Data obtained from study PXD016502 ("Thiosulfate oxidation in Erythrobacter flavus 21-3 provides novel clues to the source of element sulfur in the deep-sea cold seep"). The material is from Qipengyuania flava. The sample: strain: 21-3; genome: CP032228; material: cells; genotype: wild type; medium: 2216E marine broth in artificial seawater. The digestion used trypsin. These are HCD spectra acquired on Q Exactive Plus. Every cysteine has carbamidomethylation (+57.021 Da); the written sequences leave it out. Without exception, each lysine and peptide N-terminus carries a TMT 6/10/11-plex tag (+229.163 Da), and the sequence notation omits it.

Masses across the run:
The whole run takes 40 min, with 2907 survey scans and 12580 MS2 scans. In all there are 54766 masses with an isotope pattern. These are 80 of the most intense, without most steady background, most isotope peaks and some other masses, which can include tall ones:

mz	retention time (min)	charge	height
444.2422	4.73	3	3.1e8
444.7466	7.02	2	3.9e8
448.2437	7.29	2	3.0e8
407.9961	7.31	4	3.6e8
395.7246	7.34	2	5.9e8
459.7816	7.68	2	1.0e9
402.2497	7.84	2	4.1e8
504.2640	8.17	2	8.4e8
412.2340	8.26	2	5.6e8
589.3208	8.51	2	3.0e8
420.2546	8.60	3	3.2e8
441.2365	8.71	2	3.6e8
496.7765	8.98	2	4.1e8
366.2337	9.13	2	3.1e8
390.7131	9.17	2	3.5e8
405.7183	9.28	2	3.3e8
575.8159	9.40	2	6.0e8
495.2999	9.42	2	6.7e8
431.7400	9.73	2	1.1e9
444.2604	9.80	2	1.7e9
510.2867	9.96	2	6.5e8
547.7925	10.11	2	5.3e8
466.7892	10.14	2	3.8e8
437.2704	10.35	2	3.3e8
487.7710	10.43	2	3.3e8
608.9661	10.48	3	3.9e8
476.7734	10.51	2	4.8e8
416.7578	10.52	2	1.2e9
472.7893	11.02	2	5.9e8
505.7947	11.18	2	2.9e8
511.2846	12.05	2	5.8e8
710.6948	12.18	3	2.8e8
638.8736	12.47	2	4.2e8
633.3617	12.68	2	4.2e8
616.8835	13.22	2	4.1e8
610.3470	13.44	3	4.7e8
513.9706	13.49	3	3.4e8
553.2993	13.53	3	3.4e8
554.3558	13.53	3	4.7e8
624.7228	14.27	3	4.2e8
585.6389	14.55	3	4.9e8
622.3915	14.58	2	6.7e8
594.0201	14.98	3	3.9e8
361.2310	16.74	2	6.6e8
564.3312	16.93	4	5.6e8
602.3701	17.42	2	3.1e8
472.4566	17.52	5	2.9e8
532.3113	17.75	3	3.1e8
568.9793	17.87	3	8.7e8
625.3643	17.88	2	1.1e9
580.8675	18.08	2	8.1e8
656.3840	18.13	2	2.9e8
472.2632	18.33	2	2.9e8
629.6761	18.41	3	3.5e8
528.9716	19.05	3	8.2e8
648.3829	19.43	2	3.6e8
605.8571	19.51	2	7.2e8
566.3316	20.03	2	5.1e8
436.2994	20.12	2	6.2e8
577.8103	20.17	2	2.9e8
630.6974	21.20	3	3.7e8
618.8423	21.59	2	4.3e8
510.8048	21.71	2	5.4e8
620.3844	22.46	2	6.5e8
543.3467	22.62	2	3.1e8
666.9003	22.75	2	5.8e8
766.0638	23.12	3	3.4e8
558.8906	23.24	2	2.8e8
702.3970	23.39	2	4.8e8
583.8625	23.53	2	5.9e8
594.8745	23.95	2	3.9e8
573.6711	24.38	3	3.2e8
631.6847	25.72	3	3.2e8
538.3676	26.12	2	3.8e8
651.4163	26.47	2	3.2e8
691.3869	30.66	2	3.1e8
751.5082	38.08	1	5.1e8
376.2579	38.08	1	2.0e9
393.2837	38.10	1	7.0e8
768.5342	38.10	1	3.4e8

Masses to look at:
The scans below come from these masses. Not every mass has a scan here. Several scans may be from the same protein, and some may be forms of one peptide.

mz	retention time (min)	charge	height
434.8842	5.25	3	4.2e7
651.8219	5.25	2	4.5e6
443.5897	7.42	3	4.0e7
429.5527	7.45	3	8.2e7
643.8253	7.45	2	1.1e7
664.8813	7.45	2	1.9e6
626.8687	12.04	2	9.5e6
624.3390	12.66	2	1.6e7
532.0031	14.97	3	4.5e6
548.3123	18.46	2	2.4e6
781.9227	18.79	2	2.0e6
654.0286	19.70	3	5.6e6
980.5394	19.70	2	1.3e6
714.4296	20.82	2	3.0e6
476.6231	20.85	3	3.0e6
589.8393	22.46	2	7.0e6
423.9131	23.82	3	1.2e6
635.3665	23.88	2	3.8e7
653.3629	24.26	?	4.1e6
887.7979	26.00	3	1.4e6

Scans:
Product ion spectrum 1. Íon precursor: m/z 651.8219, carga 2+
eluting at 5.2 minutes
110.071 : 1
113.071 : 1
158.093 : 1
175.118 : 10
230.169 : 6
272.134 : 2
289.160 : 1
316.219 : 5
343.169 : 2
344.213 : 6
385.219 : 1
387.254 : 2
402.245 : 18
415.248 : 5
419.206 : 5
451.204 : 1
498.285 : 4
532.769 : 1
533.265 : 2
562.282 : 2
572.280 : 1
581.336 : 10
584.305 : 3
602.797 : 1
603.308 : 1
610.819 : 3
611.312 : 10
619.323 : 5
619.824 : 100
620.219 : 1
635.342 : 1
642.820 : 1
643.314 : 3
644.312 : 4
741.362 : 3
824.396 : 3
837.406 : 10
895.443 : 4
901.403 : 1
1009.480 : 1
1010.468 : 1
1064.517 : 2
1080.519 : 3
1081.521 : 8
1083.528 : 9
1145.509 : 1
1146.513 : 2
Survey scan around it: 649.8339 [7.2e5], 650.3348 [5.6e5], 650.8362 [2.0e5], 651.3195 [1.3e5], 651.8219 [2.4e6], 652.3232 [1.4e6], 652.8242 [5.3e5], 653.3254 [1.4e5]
Peak identities: 175.118 y1 +R; 289.160 y2 +N; 402.245 y3 +L; 741.362 y6 +HSD; 344.213 b1 +N; 415.248 b2 +A; 562.282 b3 +M[+15.9949]; 901.403 b6 +HSD; 451.204 b6++; 158.093 y1-NH3; 272.134 y2-NH3; 385.219 y3-NH3; 824.396 y7-CH4SO; 498.285 b3-CH4SO; 635.342 b4-CH4SO; 837.406 b6-CH4SO; 316.219 a1; 387.254 a2; 619.824 precursor-CH4SO++; 642.820 precursor-H2O++; 643.314 precursor-NH3++; 110.071 immonium H; 230.169 intact tag
Likeliest peptide: NAM[+15.9949]HSDLNR, probability 99%
Source protein: Dipeptidase (EKJ_00540, A0A3T1CE08, Qipengyuania flava)

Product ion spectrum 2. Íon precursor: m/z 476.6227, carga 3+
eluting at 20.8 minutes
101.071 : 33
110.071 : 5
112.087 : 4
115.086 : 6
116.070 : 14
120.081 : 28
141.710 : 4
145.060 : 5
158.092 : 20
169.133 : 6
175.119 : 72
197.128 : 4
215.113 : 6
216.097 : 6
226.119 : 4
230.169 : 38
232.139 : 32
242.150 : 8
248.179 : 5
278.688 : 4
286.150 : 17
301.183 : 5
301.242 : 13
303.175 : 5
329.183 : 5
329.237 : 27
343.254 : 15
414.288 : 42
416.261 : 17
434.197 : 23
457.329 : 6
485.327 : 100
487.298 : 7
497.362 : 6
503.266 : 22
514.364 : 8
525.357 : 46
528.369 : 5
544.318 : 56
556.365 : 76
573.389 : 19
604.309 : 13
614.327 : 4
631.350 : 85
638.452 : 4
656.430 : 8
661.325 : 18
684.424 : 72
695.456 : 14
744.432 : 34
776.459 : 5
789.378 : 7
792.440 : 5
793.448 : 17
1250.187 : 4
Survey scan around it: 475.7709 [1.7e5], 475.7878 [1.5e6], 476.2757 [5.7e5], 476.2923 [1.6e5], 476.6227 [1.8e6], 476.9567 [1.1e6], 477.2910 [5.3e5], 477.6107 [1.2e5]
Peak identities: 175.119 y1 +R; 303.175 y2 +Q; 416.261 y3 +L; 487.298 y4 +A; 544.318 y5 +G; 631.350 y6 +S; 744.432 y7 +L; 343.254 b1 +L; 414.288 b2 +A; 485.327 b3 +A; 556.365 b4 +A; 684.424 b5 +Q; 158.092 y1-NH3; 286.150 y2-NH3; 614.327 y6-NH3; 457.329 a3; 528.369 a4; 656.430 a5; 145.060 int. SG; 216.097 int. SGA; 242.150 int. QL; 329.183 int. QLS; 101.071 immonium Q; 112.087 immonium R-NH3; 230.169 intact tag
Likeliest peptide: LAAAQLSGALQR, probability 99%
Source protein: Exopolyphosphatase (EKJ_21440, A0A3T1CJY7, Qipengyuania flava)

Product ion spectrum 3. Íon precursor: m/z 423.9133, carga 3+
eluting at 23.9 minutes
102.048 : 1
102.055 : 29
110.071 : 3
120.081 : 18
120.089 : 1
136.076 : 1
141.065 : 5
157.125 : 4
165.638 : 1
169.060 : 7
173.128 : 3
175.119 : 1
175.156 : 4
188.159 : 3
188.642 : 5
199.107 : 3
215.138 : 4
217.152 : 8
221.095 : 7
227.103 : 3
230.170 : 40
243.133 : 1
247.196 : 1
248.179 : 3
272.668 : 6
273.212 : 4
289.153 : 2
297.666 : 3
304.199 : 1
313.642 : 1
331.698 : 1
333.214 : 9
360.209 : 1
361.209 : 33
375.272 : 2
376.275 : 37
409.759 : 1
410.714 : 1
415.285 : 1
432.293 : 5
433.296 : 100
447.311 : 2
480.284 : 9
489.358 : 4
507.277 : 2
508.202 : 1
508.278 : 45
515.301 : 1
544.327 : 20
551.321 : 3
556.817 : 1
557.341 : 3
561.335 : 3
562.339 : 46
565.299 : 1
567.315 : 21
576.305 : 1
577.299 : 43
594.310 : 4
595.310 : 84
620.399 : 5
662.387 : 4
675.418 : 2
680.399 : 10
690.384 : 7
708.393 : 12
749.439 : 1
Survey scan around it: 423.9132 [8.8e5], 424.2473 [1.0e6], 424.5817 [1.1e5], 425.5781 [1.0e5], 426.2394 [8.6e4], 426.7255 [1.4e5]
Peak identities: 376.275 y1 +K; 188.642 y1++; 433.296 y2 +G; 217.152 y2++; 562.339 y3 +E; 675.418 y4 +L; 361.209 b1 +M; 508.278 b2 +F; 595.310 b3 +S; 708.393 b4 +L; 415.285 y2-H2O; 544.327 y3-H2O; 272.668 y3-H2O++; 577.299 b3-H2O; 690.384 b4-H2O; 333.214 a1; 480.284 a2; 567.315 a3; 680.399 a4; 215.138 int. LE-CO; 243.133 int. LE; 102.055 immonium E; 120.081 immonium F; 230.170 intact tag
Likeliest peptide: MFSLEGK, probability 99%
Source protein: 3-oxoacyl-[acyl-carrier-protein] reductase (fabG, A0A5P6NFQ6, Qipengyuania flava)

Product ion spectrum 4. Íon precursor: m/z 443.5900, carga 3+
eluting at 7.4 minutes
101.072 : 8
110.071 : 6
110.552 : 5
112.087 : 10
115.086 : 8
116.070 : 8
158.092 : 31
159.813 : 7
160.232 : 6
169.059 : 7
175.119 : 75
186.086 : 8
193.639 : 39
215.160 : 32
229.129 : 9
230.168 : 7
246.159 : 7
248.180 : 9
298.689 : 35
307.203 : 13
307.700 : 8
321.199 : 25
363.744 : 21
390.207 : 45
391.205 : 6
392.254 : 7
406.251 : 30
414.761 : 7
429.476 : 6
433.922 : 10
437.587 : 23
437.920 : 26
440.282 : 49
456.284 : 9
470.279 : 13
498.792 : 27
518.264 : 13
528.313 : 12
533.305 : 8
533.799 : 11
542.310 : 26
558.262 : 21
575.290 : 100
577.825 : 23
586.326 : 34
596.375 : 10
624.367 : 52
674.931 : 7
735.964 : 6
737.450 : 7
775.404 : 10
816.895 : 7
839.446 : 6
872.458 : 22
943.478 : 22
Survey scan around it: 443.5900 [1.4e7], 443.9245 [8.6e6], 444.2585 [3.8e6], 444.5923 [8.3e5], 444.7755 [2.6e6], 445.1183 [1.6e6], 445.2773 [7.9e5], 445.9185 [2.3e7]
Peak identities: 175.119 y1 +R; 246.159 y2 +A; 390.207 y4 +GS; 518.264 y5 +Q; 575.290 y6 +G; 775.404 y8 +SI; 872.458 y9 +P; 943.478 y10 +A; 193.639 b1++ +R; 321.199 b4++ +APS; 406.251 b6++ +IG; 470.279 b7++ +Q; 498.792 b8++ +G; 542.310 b9++ +S; 577.825 b10++ +A; 158.092 y1-NH3; 229.129 y2-NH3; 558.262 y6-NH3; 440.282 b2-NH3; 624.367 b4-NH3; 737.450 b5-NH3; 533.305 b9-H2O++; 533.799 b9-NH3++; 437.587 precursor-H2O+++; 437.920 precursor-NH3+++; 186.086 int. GQ; 101.072 immonium Q; 112.087 immonium R-NH3; 230.168 intact tag
Likeliest peptide: RAPSIGQGSAR, probability 99%
Source protein: Uncharacterized protein (D0Y83_15555, A0A5P6NEX9, Qipengyuania flava)

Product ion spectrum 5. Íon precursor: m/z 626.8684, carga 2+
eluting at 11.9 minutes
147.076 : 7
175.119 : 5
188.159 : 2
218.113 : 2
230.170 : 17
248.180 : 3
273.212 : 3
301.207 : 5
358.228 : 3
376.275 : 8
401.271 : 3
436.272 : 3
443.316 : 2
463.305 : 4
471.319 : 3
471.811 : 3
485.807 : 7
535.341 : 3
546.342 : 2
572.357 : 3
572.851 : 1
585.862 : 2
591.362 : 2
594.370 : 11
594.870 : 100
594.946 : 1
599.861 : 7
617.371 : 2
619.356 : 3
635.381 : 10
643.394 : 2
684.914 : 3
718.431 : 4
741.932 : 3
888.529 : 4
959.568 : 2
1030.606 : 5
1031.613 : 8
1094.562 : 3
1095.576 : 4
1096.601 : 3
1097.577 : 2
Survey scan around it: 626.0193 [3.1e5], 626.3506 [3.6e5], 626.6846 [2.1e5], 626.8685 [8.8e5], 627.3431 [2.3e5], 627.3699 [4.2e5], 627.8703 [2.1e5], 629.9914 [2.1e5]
Peak identities: 376.275 y1 +K; 463.305 y2 +S; 301.207 b1 +A; 358.228 b2 +G; 471.319 b3 +L; 572.357 b4 +T; 643.394 b5 +A; 546.342 y3-CH4SO; 718.431 y5-CH4SO; 888.529 y7-CH4SO; 273.212 a1; 443.316 a3; 594.870 precursor-CH4SO++; 230.170 intact tag
Likeliest peptide: AGLTAM[+15.9949]SK, probability 90%
Source protein: 3-oxoacyl-[acyl-carrier-protein] reductase (fabG, A0A5P6NFQ6, Qipengyuania flava)

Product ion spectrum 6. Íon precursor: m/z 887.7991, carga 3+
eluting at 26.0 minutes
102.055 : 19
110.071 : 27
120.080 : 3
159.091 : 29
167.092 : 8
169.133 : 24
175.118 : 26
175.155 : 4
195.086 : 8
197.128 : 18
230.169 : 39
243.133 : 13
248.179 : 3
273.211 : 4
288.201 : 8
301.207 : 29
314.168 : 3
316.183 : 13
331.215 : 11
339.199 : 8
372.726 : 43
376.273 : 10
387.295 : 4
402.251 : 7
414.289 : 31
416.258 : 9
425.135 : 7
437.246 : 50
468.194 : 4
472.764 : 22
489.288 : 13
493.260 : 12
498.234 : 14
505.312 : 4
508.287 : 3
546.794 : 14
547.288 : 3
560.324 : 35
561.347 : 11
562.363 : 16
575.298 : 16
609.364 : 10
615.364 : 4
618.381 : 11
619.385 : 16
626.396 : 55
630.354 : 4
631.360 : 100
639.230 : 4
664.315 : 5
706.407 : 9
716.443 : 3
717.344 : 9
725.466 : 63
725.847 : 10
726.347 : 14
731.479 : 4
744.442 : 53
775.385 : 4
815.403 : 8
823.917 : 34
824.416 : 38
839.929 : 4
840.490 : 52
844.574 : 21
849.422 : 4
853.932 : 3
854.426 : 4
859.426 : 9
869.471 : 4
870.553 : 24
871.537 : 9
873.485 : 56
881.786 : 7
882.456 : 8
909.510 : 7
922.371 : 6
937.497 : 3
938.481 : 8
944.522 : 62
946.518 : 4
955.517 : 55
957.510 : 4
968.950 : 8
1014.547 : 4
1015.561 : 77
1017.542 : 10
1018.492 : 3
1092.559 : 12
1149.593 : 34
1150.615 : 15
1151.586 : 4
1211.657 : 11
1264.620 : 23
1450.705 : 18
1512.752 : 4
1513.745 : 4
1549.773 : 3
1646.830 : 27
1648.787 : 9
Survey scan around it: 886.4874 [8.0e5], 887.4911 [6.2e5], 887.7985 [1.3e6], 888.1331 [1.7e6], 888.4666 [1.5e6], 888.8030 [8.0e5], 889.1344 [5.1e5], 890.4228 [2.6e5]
Peak identities: 175.118 y1 +R; 288.201 y2 +L; 416.258 y3 +Q; 626.396 y5 +PI; 725.466 y6 +V; 840.490 y7 +D; 955.517 y8 +N[+0.9840]; 1092.559 y9 +H; 546.794 y9++; 1149.593 y10 +G; 575.298 y10++; 1264.620 y11 +D; 1450.705 y12 +W; 725.847 y12++; 1549.773 y13 +V; 775.385 y13++; 1646.830 y14 +P; 823.917 y14++; 859.426 y15++ +A; 331.215 b1 +T; 402.251 b2 +A; 489.288 b3 +S; 560.324 b4 +A; 631.360 b5 +A; 744.442 b6 +L; 873.485 b7 +E; 944.522 b8 +A; 1015.561 b9 +A; 853.932 b15++; 968.950 b17++ +N[+0.9840]D; 1018.492 b18++ +V; 609.364 y5-NH3; 937.497 y8-H2O; 938.481 y8-NH3; 717.344 y12-NH3++; 815.403 y14-NH3++; 716.443 a6; 881.786 precursor-H2O+++; 167.092 int. GH-CO; 169.133 int. PV-CO; 195.086 int. GH; 197.128 int. PV; 243.133 int. LE; 314.168 int. ALE; 339.199 int. PIQ; 498.234 int. PVWD; 102.055 immonium E; 110.071 immonium H; 159.091 immonium W; 230.169 intact tag; 726.347 y12++ isotope; 824.416 y14++ isotope; 854.426 b15++ isotope
Likeliest peptide: TASAALEAAPVWDGHN[+0.9840]DVPIQLR, probability 99%
Source protein: Dipeptidase (EKJ_00540, A0A3T1CE08, Qipengyuania flava)

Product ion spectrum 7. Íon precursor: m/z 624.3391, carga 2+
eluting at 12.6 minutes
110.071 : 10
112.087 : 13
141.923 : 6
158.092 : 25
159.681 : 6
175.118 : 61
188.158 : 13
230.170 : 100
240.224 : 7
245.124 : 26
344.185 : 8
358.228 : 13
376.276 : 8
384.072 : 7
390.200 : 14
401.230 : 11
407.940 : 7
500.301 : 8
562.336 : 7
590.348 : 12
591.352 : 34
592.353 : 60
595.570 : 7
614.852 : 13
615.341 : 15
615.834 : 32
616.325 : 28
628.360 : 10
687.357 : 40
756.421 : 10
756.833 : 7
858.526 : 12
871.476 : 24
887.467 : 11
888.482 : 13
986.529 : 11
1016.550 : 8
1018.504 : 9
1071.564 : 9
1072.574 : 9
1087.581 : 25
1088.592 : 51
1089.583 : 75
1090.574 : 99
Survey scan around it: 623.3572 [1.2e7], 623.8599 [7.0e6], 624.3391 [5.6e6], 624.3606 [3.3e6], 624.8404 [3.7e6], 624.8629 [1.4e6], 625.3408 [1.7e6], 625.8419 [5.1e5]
Peak identities: 175.118 y1 +R; 401.230 b2 +GN; 500.301 b3 +V; 628.360 b4 +Q; 756.421 b5 +Q; 887.467 b6 +M; 986.529 b7 +V; 158.092 y1-NH3; 245.124 y2-NH3; 615.341 precursor-H2O++; 615.834 precursor-NH3++; 112.087 immonium R-NH3; 230.170 intact tag
Likeliest peptide: GNVQQMVSR, probability 90%
Source protein: Uncharacterized protein (D0Y83_15555, A0A5P6NEX9, Qipengyuania flava)
Probable second peptide in the scan: QGSNALAISR [z=2] - 616.325 b4; 687.357 b5; 871.476 b7; 888.482 y9

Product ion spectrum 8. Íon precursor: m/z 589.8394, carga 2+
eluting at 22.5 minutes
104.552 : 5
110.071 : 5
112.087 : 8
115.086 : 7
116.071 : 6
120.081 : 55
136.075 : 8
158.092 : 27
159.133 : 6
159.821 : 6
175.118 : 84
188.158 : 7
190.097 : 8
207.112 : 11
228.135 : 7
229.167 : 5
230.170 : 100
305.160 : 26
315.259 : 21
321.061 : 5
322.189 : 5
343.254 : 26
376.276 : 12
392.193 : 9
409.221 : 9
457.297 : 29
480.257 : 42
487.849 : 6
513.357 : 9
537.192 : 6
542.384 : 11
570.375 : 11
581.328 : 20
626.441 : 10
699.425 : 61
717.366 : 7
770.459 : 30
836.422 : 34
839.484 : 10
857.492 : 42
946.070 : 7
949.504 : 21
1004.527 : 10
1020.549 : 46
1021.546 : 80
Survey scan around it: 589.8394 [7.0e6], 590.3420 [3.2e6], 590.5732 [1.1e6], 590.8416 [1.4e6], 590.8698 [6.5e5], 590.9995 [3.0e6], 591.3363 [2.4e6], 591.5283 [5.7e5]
Peak identities: 175.118 y1 +R; 322.189 y2 +F; 409.221 y3 +S; 480.257 y4 +A; 836.422 y7 +NLE; 343.254 b1 +I; 457.297 b2 +N; 570.375 b3 +L; 699.425 b4 +E; 770.459 b5 +A; 857.492 b6 +S; 158.092 y1-NH3; 305.160 y2-NH3; 392.193 y3-NH3; 839.484 b6-H2O; 315.259 a1; 542.384 a3; 581.328 precursor-NH3++; 228.135 int. NL; 112.087 immonium R-NH3; 120.081 immonium F; 230.170 intact tag
Likeliest peptide: INLEASFR, probability 99%
Source protein: 3-oxoacyl-[acyl-carrier-protein] reductase (fabG, A0A5P6NFQ6, Qipengyuania flava)

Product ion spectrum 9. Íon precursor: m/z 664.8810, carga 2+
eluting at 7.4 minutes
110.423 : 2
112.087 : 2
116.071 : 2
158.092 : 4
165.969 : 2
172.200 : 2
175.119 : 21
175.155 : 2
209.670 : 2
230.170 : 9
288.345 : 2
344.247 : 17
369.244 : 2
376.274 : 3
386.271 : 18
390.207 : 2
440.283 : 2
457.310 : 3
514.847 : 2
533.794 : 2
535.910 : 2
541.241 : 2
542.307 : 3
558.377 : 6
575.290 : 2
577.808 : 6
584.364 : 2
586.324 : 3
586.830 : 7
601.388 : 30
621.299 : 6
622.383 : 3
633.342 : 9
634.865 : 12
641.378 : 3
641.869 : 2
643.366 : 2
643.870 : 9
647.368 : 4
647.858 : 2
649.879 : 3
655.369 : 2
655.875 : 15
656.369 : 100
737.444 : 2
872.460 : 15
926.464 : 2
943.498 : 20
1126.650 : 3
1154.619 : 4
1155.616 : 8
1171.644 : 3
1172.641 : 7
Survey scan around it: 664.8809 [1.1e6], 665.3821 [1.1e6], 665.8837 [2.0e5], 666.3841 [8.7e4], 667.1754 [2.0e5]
Same neutral mass as scan 4, in a different charge state and at about the same time. The peaks in common include that scan's b9++, y1, y4, y6, y9 and y10.
Peak identities: 175.119 y1 +R; 390.207 y4 +GSA; 575.290 y6 +GQ; 872.460 y9 +PSI; 943.498 y10 +A; 386.271 b1 +R; 457.310 b2 +A; 542.307 b9++; 158.092 y1-NH3; 926.464 y10-NH3; 440.283 b2-NH3; 737.444 b5-NH3; 533.794 b9-NH3++; 655.875 precursor-H2O++; 656.369 precursor-NH3++; 112.087 immonium R-NH3; 230.170 intact tag
Likeliest peptide: RAPSIGQGSAR, probability 98%
Source protein: Uncharacterized protein (D0Y83_15555, A0A5P6NEX9, Qipengyuania flava)

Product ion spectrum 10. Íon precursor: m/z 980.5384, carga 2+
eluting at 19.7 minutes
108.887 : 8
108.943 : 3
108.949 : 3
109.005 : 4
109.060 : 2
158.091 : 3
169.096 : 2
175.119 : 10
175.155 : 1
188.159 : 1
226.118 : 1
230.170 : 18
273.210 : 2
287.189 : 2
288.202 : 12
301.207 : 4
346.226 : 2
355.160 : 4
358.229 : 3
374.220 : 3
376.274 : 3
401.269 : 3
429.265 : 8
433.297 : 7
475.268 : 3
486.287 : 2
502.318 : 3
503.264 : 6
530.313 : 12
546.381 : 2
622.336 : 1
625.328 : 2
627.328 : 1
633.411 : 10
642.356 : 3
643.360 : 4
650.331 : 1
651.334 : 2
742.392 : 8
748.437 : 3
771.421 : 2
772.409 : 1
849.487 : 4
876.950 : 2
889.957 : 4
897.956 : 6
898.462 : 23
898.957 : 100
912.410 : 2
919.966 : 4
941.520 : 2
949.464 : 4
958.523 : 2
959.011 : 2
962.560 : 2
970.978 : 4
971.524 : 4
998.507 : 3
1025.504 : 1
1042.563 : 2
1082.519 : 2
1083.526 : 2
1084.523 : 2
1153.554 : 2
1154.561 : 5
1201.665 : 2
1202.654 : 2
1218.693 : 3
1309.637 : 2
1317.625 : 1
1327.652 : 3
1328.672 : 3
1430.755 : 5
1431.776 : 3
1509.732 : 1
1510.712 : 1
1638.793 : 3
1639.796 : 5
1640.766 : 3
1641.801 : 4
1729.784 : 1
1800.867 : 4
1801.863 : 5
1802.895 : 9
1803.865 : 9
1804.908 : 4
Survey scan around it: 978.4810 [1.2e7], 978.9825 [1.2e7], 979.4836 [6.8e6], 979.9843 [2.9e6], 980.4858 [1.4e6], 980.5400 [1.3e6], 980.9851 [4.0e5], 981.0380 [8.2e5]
Peak identities: 376.274 y1 +K; 433.297 y2 +G; 546.381 y3 +L; 633.411 y4 +S; 748.437 y5 +D; 849.487 y6 +T; 962.560 y7 +L; 1218.693 y9 +QQ; 1430.755 y11 +PD; 301.207 b1 +A; 358.229 b2 +G; 429.265 b3 +A; 530.313 b4 +T; 742.392 b6 +PD; 998.507 b8 +QQ; 1201.665 y9-NH3; 273.210 a1; 401.269 a3; 502.318 a4; 971.524 precursor-H2O++; 230.170 intact tag
Likeliest peptide: AGATPDQQLTDSLGK, probability 99%
Source protein: Uncharacterized protein (D0Y83_15555, A0A5P6NEX9, Qipengyuania flava)

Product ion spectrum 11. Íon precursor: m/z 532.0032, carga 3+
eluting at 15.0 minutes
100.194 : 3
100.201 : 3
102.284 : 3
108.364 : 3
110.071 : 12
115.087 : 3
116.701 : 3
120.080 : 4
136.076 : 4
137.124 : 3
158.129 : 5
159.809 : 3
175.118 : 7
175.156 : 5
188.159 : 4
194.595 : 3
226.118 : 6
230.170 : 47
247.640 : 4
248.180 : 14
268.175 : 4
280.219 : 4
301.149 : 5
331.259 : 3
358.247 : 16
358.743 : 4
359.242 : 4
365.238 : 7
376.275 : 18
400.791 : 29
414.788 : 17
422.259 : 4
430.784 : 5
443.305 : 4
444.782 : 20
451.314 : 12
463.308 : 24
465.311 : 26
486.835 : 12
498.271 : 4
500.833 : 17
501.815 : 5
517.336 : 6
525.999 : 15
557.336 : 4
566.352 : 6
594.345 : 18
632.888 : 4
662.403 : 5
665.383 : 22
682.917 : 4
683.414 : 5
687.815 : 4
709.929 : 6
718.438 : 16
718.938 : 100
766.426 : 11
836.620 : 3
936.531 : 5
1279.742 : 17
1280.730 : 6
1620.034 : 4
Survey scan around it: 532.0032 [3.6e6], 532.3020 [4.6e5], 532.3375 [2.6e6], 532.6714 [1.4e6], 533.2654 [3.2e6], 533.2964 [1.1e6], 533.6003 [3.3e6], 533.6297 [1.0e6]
Peak identities: 376.275 y1 +K; 463.308 y2 +S; 594.345 y3 +M; 665.383 y4 +A; 766.426 y5 +T; 936.531 y7 +GL; 358.247 b3++ +KAG; 414.788 b4++ +L; 465.311 b5++ +T; 500.833 b6++ +A; 566.352 b7++ +M; 359.242 y1-NH3; 557.336 b7-H2O++; 525.999 precursor-H2O+++; 230.170 intact tag
Likeliest peptide: KAGLTAMSK, probability 99%
Source protein: 3-oxoacyl-[acyl-carrier-protein] reductase (fabG, A0A5P6NFQ6, Qipengyuania flava)

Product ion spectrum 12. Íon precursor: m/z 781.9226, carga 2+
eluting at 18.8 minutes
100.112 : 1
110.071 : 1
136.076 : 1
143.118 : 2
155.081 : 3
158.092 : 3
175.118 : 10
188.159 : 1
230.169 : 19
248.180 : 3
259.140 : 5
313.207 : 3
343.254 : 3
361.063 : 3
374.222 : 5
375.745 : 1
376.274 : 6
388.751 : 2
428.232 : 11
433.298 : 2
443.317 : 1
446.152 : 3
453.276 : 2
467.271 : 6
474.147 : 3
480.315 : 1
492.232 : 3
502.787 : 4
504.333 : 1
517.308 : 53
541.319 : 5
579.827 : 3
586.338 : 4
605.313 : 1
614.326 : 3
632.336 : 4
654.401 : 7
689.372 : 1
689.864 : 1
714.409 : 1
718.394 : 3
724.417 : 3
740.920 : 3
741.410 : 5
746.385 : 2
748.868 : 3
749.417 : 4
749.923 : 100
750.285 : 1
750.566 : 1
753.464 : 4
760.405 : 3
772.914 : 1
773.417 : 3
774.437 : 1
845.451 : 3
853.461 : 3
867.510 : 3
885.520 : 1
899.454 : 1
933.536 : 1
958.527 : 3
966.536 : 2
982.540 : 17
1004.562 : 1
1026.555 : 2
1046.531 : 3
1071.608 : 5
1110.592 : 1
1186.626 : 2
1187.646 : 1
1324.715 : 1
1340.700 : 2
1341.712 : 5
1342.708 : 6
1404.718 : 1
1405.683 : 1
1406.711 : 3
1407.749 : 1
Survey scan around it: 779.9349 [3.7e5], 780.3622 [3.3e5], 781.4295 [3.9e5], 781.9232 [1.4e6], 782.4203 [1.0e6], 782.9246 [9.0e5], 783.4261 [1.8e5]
Peak identities: 175.118 y1 +R; 517.308 y5; 632.336 y6 +N[+0.9840]; 746.385 y7 +N; 845.451 y8 +V; 958.527 y9 +L; 1071.608 y10 +I; 1186.626 y11 +D; 492.232 b2 +M[+15.9949]D; 605.313 b3 +I; 718.394 b4 +L; 1046.531 b7 +VNN[+0.9840]; 158.092 y1-NH3; 259.140 y2-NH3; 614.326 y6-H2O; 428.232 b2-CH4SO; 541.319 b3-CH4SO; 654.401 b4-CH4SO; 753.464 b5-CH4SO; 867.510 b6-CH4SO; 982.540 b7-CH4SO; 1110.592 b9-CH4SO; 749.923 precursor-CH4SO++; 772.914 precursor-H2O++; 773.417 precursor-NH3++; 230.169 intact tag
Likeliest peptide: M[+15.9949]DILVNN[+0.9840]AGITR, probability 98%
Source protein: 3-oxoacyl-[acyl-carrier-protein] reductase (fabG, A0A5P6NFQ6, Qipengyuania flava)

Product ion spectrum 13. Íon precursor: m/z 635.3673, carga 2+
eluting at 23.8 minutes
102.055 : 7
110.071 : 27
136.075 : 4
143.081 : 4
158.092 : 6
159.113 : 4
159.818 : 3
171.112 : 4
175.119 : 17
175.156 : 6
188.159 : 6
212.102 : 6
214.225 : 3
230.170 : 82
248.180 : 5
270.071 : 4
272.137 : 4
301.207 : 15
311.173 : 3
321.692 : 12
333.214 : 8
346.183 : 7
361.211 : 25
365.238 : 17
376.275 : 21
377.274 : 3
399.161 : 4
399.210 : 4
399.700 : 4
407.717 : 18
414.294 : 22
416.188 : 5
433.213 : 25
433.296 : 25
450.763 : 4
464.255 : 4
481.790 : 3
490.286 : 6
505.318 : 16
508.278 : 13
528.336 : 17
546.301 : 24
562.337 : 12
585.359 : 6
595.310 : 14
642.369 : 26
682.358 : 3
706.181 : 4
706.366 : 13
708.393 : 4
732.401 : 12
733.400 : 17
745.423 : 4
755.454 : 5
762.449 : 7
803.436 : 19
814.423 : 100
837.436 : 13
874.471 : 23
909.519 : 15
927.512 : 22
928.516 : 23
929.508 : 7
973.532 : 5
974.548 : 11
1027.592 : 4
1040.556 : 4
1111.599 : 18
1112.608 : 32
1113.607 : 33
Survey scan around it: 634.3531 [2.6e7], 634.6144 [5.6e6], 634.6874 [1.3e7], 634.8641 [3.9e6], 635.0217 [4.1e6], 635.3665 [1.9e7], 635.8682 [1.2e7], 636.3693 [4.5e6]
The same neutral mass as scan 3, at another charge and at about the same time. Recurring here: scan 3's b1, b2, b3, b4, y1, y2 and y3.
Peak identities: 376.275 y1 +K; 433.296 y2 +G; 562.337 y3 +E; 762.449 y5 +SL; 909.519 y6 +F; 361.211 b1 +M; 508.278 b2 +F; 595.310 b3 +S; 708.393 b4 +L; 837.436 b5 +E; 745.423 y5-NH3; 333.214 a1; 102.055 immonium E; 230.170 intact tag
Likeliest peptide: MFSLEGK, probability 99%
Source protein: 3-oxoacyl-[acyl-carrier-protein] reductase (fabG, A0A5P6NFQ6, Qipengyuania flava)
Probable second peptide in the scan: AINGNDIVAASVLSGNR [z=3] - 175.119 y1; 346.183 y3; 414.294 b2; 433.213 y4; 528.336 b3; 546.301 y5; 732.401 y7; 803.436 y8; 814.423 b6; 874.471 y9; 927.512 b7

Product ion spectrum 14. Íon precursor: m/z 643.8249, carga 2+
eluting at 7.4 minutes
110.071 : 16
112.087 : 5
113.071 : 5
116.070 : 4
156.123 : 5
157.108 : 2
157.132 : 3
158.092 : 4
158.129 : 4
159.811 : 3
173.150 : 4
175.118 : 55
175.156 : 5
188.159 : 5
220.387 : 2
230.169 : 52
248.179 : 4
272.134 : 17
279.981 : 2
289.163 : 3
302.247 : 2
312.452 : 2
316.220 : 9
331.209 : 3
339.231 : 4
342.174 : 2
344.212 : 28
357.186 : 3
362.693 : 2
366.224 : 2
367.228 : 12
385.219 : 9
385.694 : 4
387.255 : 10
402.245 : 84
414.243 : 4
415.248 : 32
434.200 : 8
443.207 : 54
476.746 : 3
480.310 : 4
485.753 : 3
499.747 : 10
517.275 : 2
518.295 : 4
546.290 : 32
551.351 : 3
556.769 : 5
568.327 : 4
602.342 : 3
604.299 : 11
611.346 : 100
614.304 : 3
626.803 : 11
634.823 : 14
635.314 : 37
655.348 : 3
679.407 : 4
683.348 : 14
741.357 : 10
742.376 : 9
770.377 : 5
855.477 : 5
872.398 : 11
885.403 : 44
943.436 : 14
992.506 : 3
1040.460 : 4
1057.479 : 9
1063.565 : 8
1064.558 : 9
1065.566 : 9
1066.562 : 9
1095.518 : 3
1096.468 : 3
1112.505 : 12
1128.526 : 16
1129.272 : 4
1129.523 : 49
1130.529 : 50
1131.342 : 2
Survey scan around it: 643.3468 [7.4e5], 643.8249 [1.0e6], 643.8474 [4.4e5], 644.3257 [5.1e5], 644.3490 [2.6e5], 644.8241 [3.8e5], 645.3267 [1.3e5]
Against scan 1, this peptide measures about 15.99 Da lighter. Recurring here: that scan's b1, b2, y1, y2, y3 and y6. Moved by the same mass, divided by the ion's charge: that scan's b3 to 546.290, b6 to 885.403, b6++ to 443.207.
Peak identities: 175.118 y1 +R; 289.163 y2 +N; 402.245 y3 +L; 517.275 y4 +D; 604.299 y5 +S; 741.357 y6 +H; 872.398 y7 +M; 943.436 y8 +A; 344.212 b1 +N; 415.248 b2 +A; 546.290 b3 +M; 683.348 b4 +H; 342.174 b4++; 770.377 b5 +S; 385.694 b5++; 885.403 b6 +D; 443.207 b6++; 499.747 b7++ +L; 556.769 b8++ +N; 157.108 y1-H2O; 158.092 y1-NH3; 272.134 y2-NH3; 385.219 y3-NH3; 434.200 b6-H2O++; 1095.518 b8-NH3; 316.220 a1; 387.255 a2; 518.295 a3; 655.348 a4; 634.823 precursor-H2O++; 635.314 precursor-NH3++; 110.071 immonium H; 112.087 immonium R-NH3; 230.169 intact tag
Likeliest peptide: NAMHSDLNR, probability 99%
Source protein: Dipeptidase (EKJ_00540, A0A3T1CE08, Qipengyuania flava)

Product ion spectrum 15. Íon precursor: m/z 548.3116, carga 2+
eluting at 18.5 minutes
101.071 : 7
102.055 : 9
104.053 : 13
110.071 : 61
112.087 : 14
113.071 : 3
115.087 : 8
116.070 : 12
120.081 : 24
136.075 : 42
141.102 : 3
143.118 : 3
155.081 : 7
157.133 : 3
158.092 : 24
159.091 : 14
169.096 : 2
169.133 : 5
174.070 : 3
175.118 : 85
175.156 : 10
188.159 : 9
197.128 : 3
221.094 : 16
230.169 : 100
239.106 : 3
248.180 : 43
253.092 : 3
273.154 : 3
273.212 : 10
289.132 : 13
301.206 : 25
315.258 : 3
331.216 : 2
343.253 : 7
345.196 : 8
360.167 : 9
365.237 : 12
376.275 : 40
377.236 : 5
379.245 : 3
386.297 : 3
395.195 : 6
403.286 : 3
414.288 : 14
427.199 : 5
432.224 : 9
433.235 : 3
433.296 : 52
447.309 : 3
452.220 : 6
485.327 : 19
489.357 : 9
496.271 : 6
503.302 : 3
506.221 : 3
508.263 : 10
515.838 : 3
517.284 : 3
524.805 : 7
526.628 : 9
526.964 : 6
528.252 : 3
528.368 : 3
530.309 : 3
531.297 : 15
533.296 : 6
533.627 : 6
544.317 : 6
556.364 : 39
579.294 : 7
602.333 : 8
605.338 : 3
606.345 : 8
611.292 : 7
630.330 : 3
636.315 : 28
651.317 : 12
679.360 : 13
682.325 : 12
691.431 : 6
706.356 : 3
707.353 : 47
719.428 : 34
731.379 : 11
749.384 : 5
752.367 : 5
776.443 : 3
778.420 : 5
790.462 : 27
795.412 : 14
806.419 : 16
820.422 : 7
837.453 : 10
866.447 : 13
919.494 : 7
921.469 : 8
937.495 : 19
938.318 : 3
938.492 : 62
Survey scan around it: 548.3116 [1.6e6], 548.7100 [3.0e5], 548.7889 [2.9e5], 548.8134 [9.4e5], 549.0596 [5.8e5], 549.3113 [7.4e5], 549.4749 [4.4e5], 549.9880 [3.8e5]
Peak identities: 175.118 y1 +R; 611.292 y5; 682.325 y6 +A; 795.412 y7 +L; 301.206 b1 +A; 414.288 b2 +L; 485.327 b3 +A; 556.364 b4 +A; 719.428 b5 +Y; 790.462 b6 +A; 158.092 y1-NH3; 289.132 y2-NH3; 360.167 y3-NH3; 273.212 a1; 386.297 a2; 528.368 a4; 691.431 a5; 104.053 immonium M; 112.087 immonium R-NH3; 136.075 immonium Y; 230.169 intact tag
Likeliest peptide: ALAAYAMR, probability 99%
Source protein: Exopolyphosphatase (EKJ_21440, A0A3T1CJY7, Qipengyuania flava)

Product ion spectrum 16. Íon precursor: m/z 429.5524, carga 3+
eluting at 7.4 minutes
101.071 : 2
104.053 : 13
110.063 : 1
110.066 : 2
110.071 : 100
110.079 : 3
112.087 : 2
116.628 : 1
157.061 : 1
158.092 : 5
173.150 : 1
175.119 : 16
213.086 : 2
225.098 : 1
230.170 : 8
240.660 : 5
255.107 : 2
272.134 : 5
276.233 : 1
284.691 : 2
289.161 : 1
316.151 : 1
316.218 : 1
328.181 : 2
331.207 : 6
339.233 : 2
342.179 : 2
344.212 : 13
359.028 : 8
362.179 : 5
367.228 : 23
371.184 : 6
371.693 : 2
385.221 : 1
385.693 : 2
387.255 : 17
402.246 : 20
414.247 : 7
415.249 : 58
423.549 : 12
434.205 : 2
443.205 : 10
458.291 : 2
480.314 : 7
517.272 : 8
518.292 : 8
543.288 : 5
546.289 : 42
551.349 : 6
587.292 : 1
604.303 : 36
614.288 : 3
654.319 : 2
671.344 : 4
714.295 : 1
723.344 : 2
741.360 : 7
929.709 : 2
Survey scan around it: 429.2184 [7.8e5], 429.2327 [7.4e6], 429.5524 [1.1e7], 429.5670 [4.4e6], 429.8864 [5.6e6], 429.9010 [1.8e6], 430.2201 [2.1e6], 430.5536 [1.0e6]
The same neutral mass as scan 14, in a different charge state and at about the same time. Recurring here: scan 14's b5++, b6++, y1, y2, y3, y4, y5 and y6.
Peak identities: 175.119 y1 +R; 289.161 y2 +N; 402.246 y3 +L; 517.272 y4 +D; 604.303 y5 +S; 741.360 y6 +H; 371.184 y6++; 344.212 b1 +N; 415.249 b2 +A; 546.289 b3 +M; 342.179 b4++ +H; 385.693 b5++ +S; 443.205 b6++ +D; 158.092 y1-NH3; 272.134 y2-NH3; 385.221 y3-NH3; 723.344 y6-H2O; 362.179 y6-H2O++; 434.205 b6-H2O++; 316.218 a1; 387.255 a2; 518.292 a3; 423.549 precursor-H2O+++; 225.098 int. HS; 316.151 int. SDL; 104.053 immonium M; 110.071 immonium H; 112.087 immonium R-NH3; 230.170 intact tag
Likeliest peptide: NAMHSDLNR, probability 99%
Source protein: Dipeptidase (EKJ_00540, A0A3T1CE08, Qipengyuania flava)

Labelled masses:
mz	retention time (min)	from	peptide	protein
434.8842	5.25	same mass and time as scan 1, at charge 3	NAM[+15.9949]HSDLNR	Dipeptidase (A0A3T1CE08)
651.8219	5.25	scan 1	NAM[+15.9949]HSDLNR	Dipeptidase (A0A3T1CE08)
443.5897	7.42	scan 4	RAPSIGQGSAR	Uncharacterized protein (A0A5P6NEX9)
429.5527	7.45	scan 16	NAMHSDLNR	Dipeptidase (A0A3T1CE08)
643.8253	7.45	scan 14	NAMHSDLNR	Dipeptidase (A0A3T1CE08)
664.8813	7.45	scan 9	RAPSIGQGSAR	Uncharacterized protein (A0A5P6NEX9)
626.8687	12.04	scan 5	AGLTAM[+15.9949]SK	fabG
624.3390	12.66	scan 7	GNVQQMVSR	Uncharacterized protein (A0A5P6NEX9)
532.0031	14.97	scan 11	KAGLTAMSK	fabG
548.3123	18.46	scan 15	ALAAYAMR	Exopolyphosphatase (A0A3T1CJY7)
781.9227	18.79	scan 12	M[+15.9949]DILVNN[+0.9840]AGITR	fabG
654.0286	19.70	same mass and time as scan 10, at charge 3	AGATPDQQLTDSLGK	Uncharacterized protein (A0A5P6NEX9)
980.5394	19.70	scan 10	AGATPDQQLTDSLGK	Uncharacterized protein (A0A5P6NEX9)
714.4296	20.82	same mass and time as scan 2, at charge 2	LAAAQLSGALQR	Exopolyphosphatase (A0A3T1CJY7)
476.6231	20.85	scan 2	LAAAQLSGALQR	Exopolyphosphatase (A0A3T1CJY7)
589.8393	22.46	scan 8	INLEASFR	fabG
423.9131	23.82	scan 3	MFSLEGK	fabG
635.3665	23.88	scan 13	MFSLEGK	fabG
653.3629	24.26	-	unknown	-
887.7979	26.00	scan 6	TASAALEAAPVWDGHN[+0.9840]DVPIQLR	Dipeptidase (A0A3T1CE08)

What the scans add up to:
- Scans 1, 6, 14 and 16: 2 peptides of Dipeptidase (EKJ_00540, A0A3T1CE08, Qipengyuania flava). These scans cover residues 28-50 and 74-82 of its 424 residues.
- Scans 2 and 15: 2 peptides of Exopolyphosphatase (EKJ_21440, A0A3T1CJY7, Qipengyuania flava). These scans cover residues 216-223 and 357-368 of its 513 residues.
- Scans 3, 5, 8, 11, 12 and 13: 5 peptides of 3-oxoacyl-[acyl-carrier-protein] reductase (fabG, A0A5P6NFQ6, Qipengyuania flava). These scans cover residues 1-7, 85-96, 114-121 and 160-168 of its 250 residues.
- Scans 4, 7, 9 and 10: 3 peptides of Uncharacterized protein (D0Y83_15555, A0A5P6NEX9, Qipengyuania flava). These scans cover residues 30-40, 110-118 and 193-207 of its 252 residues.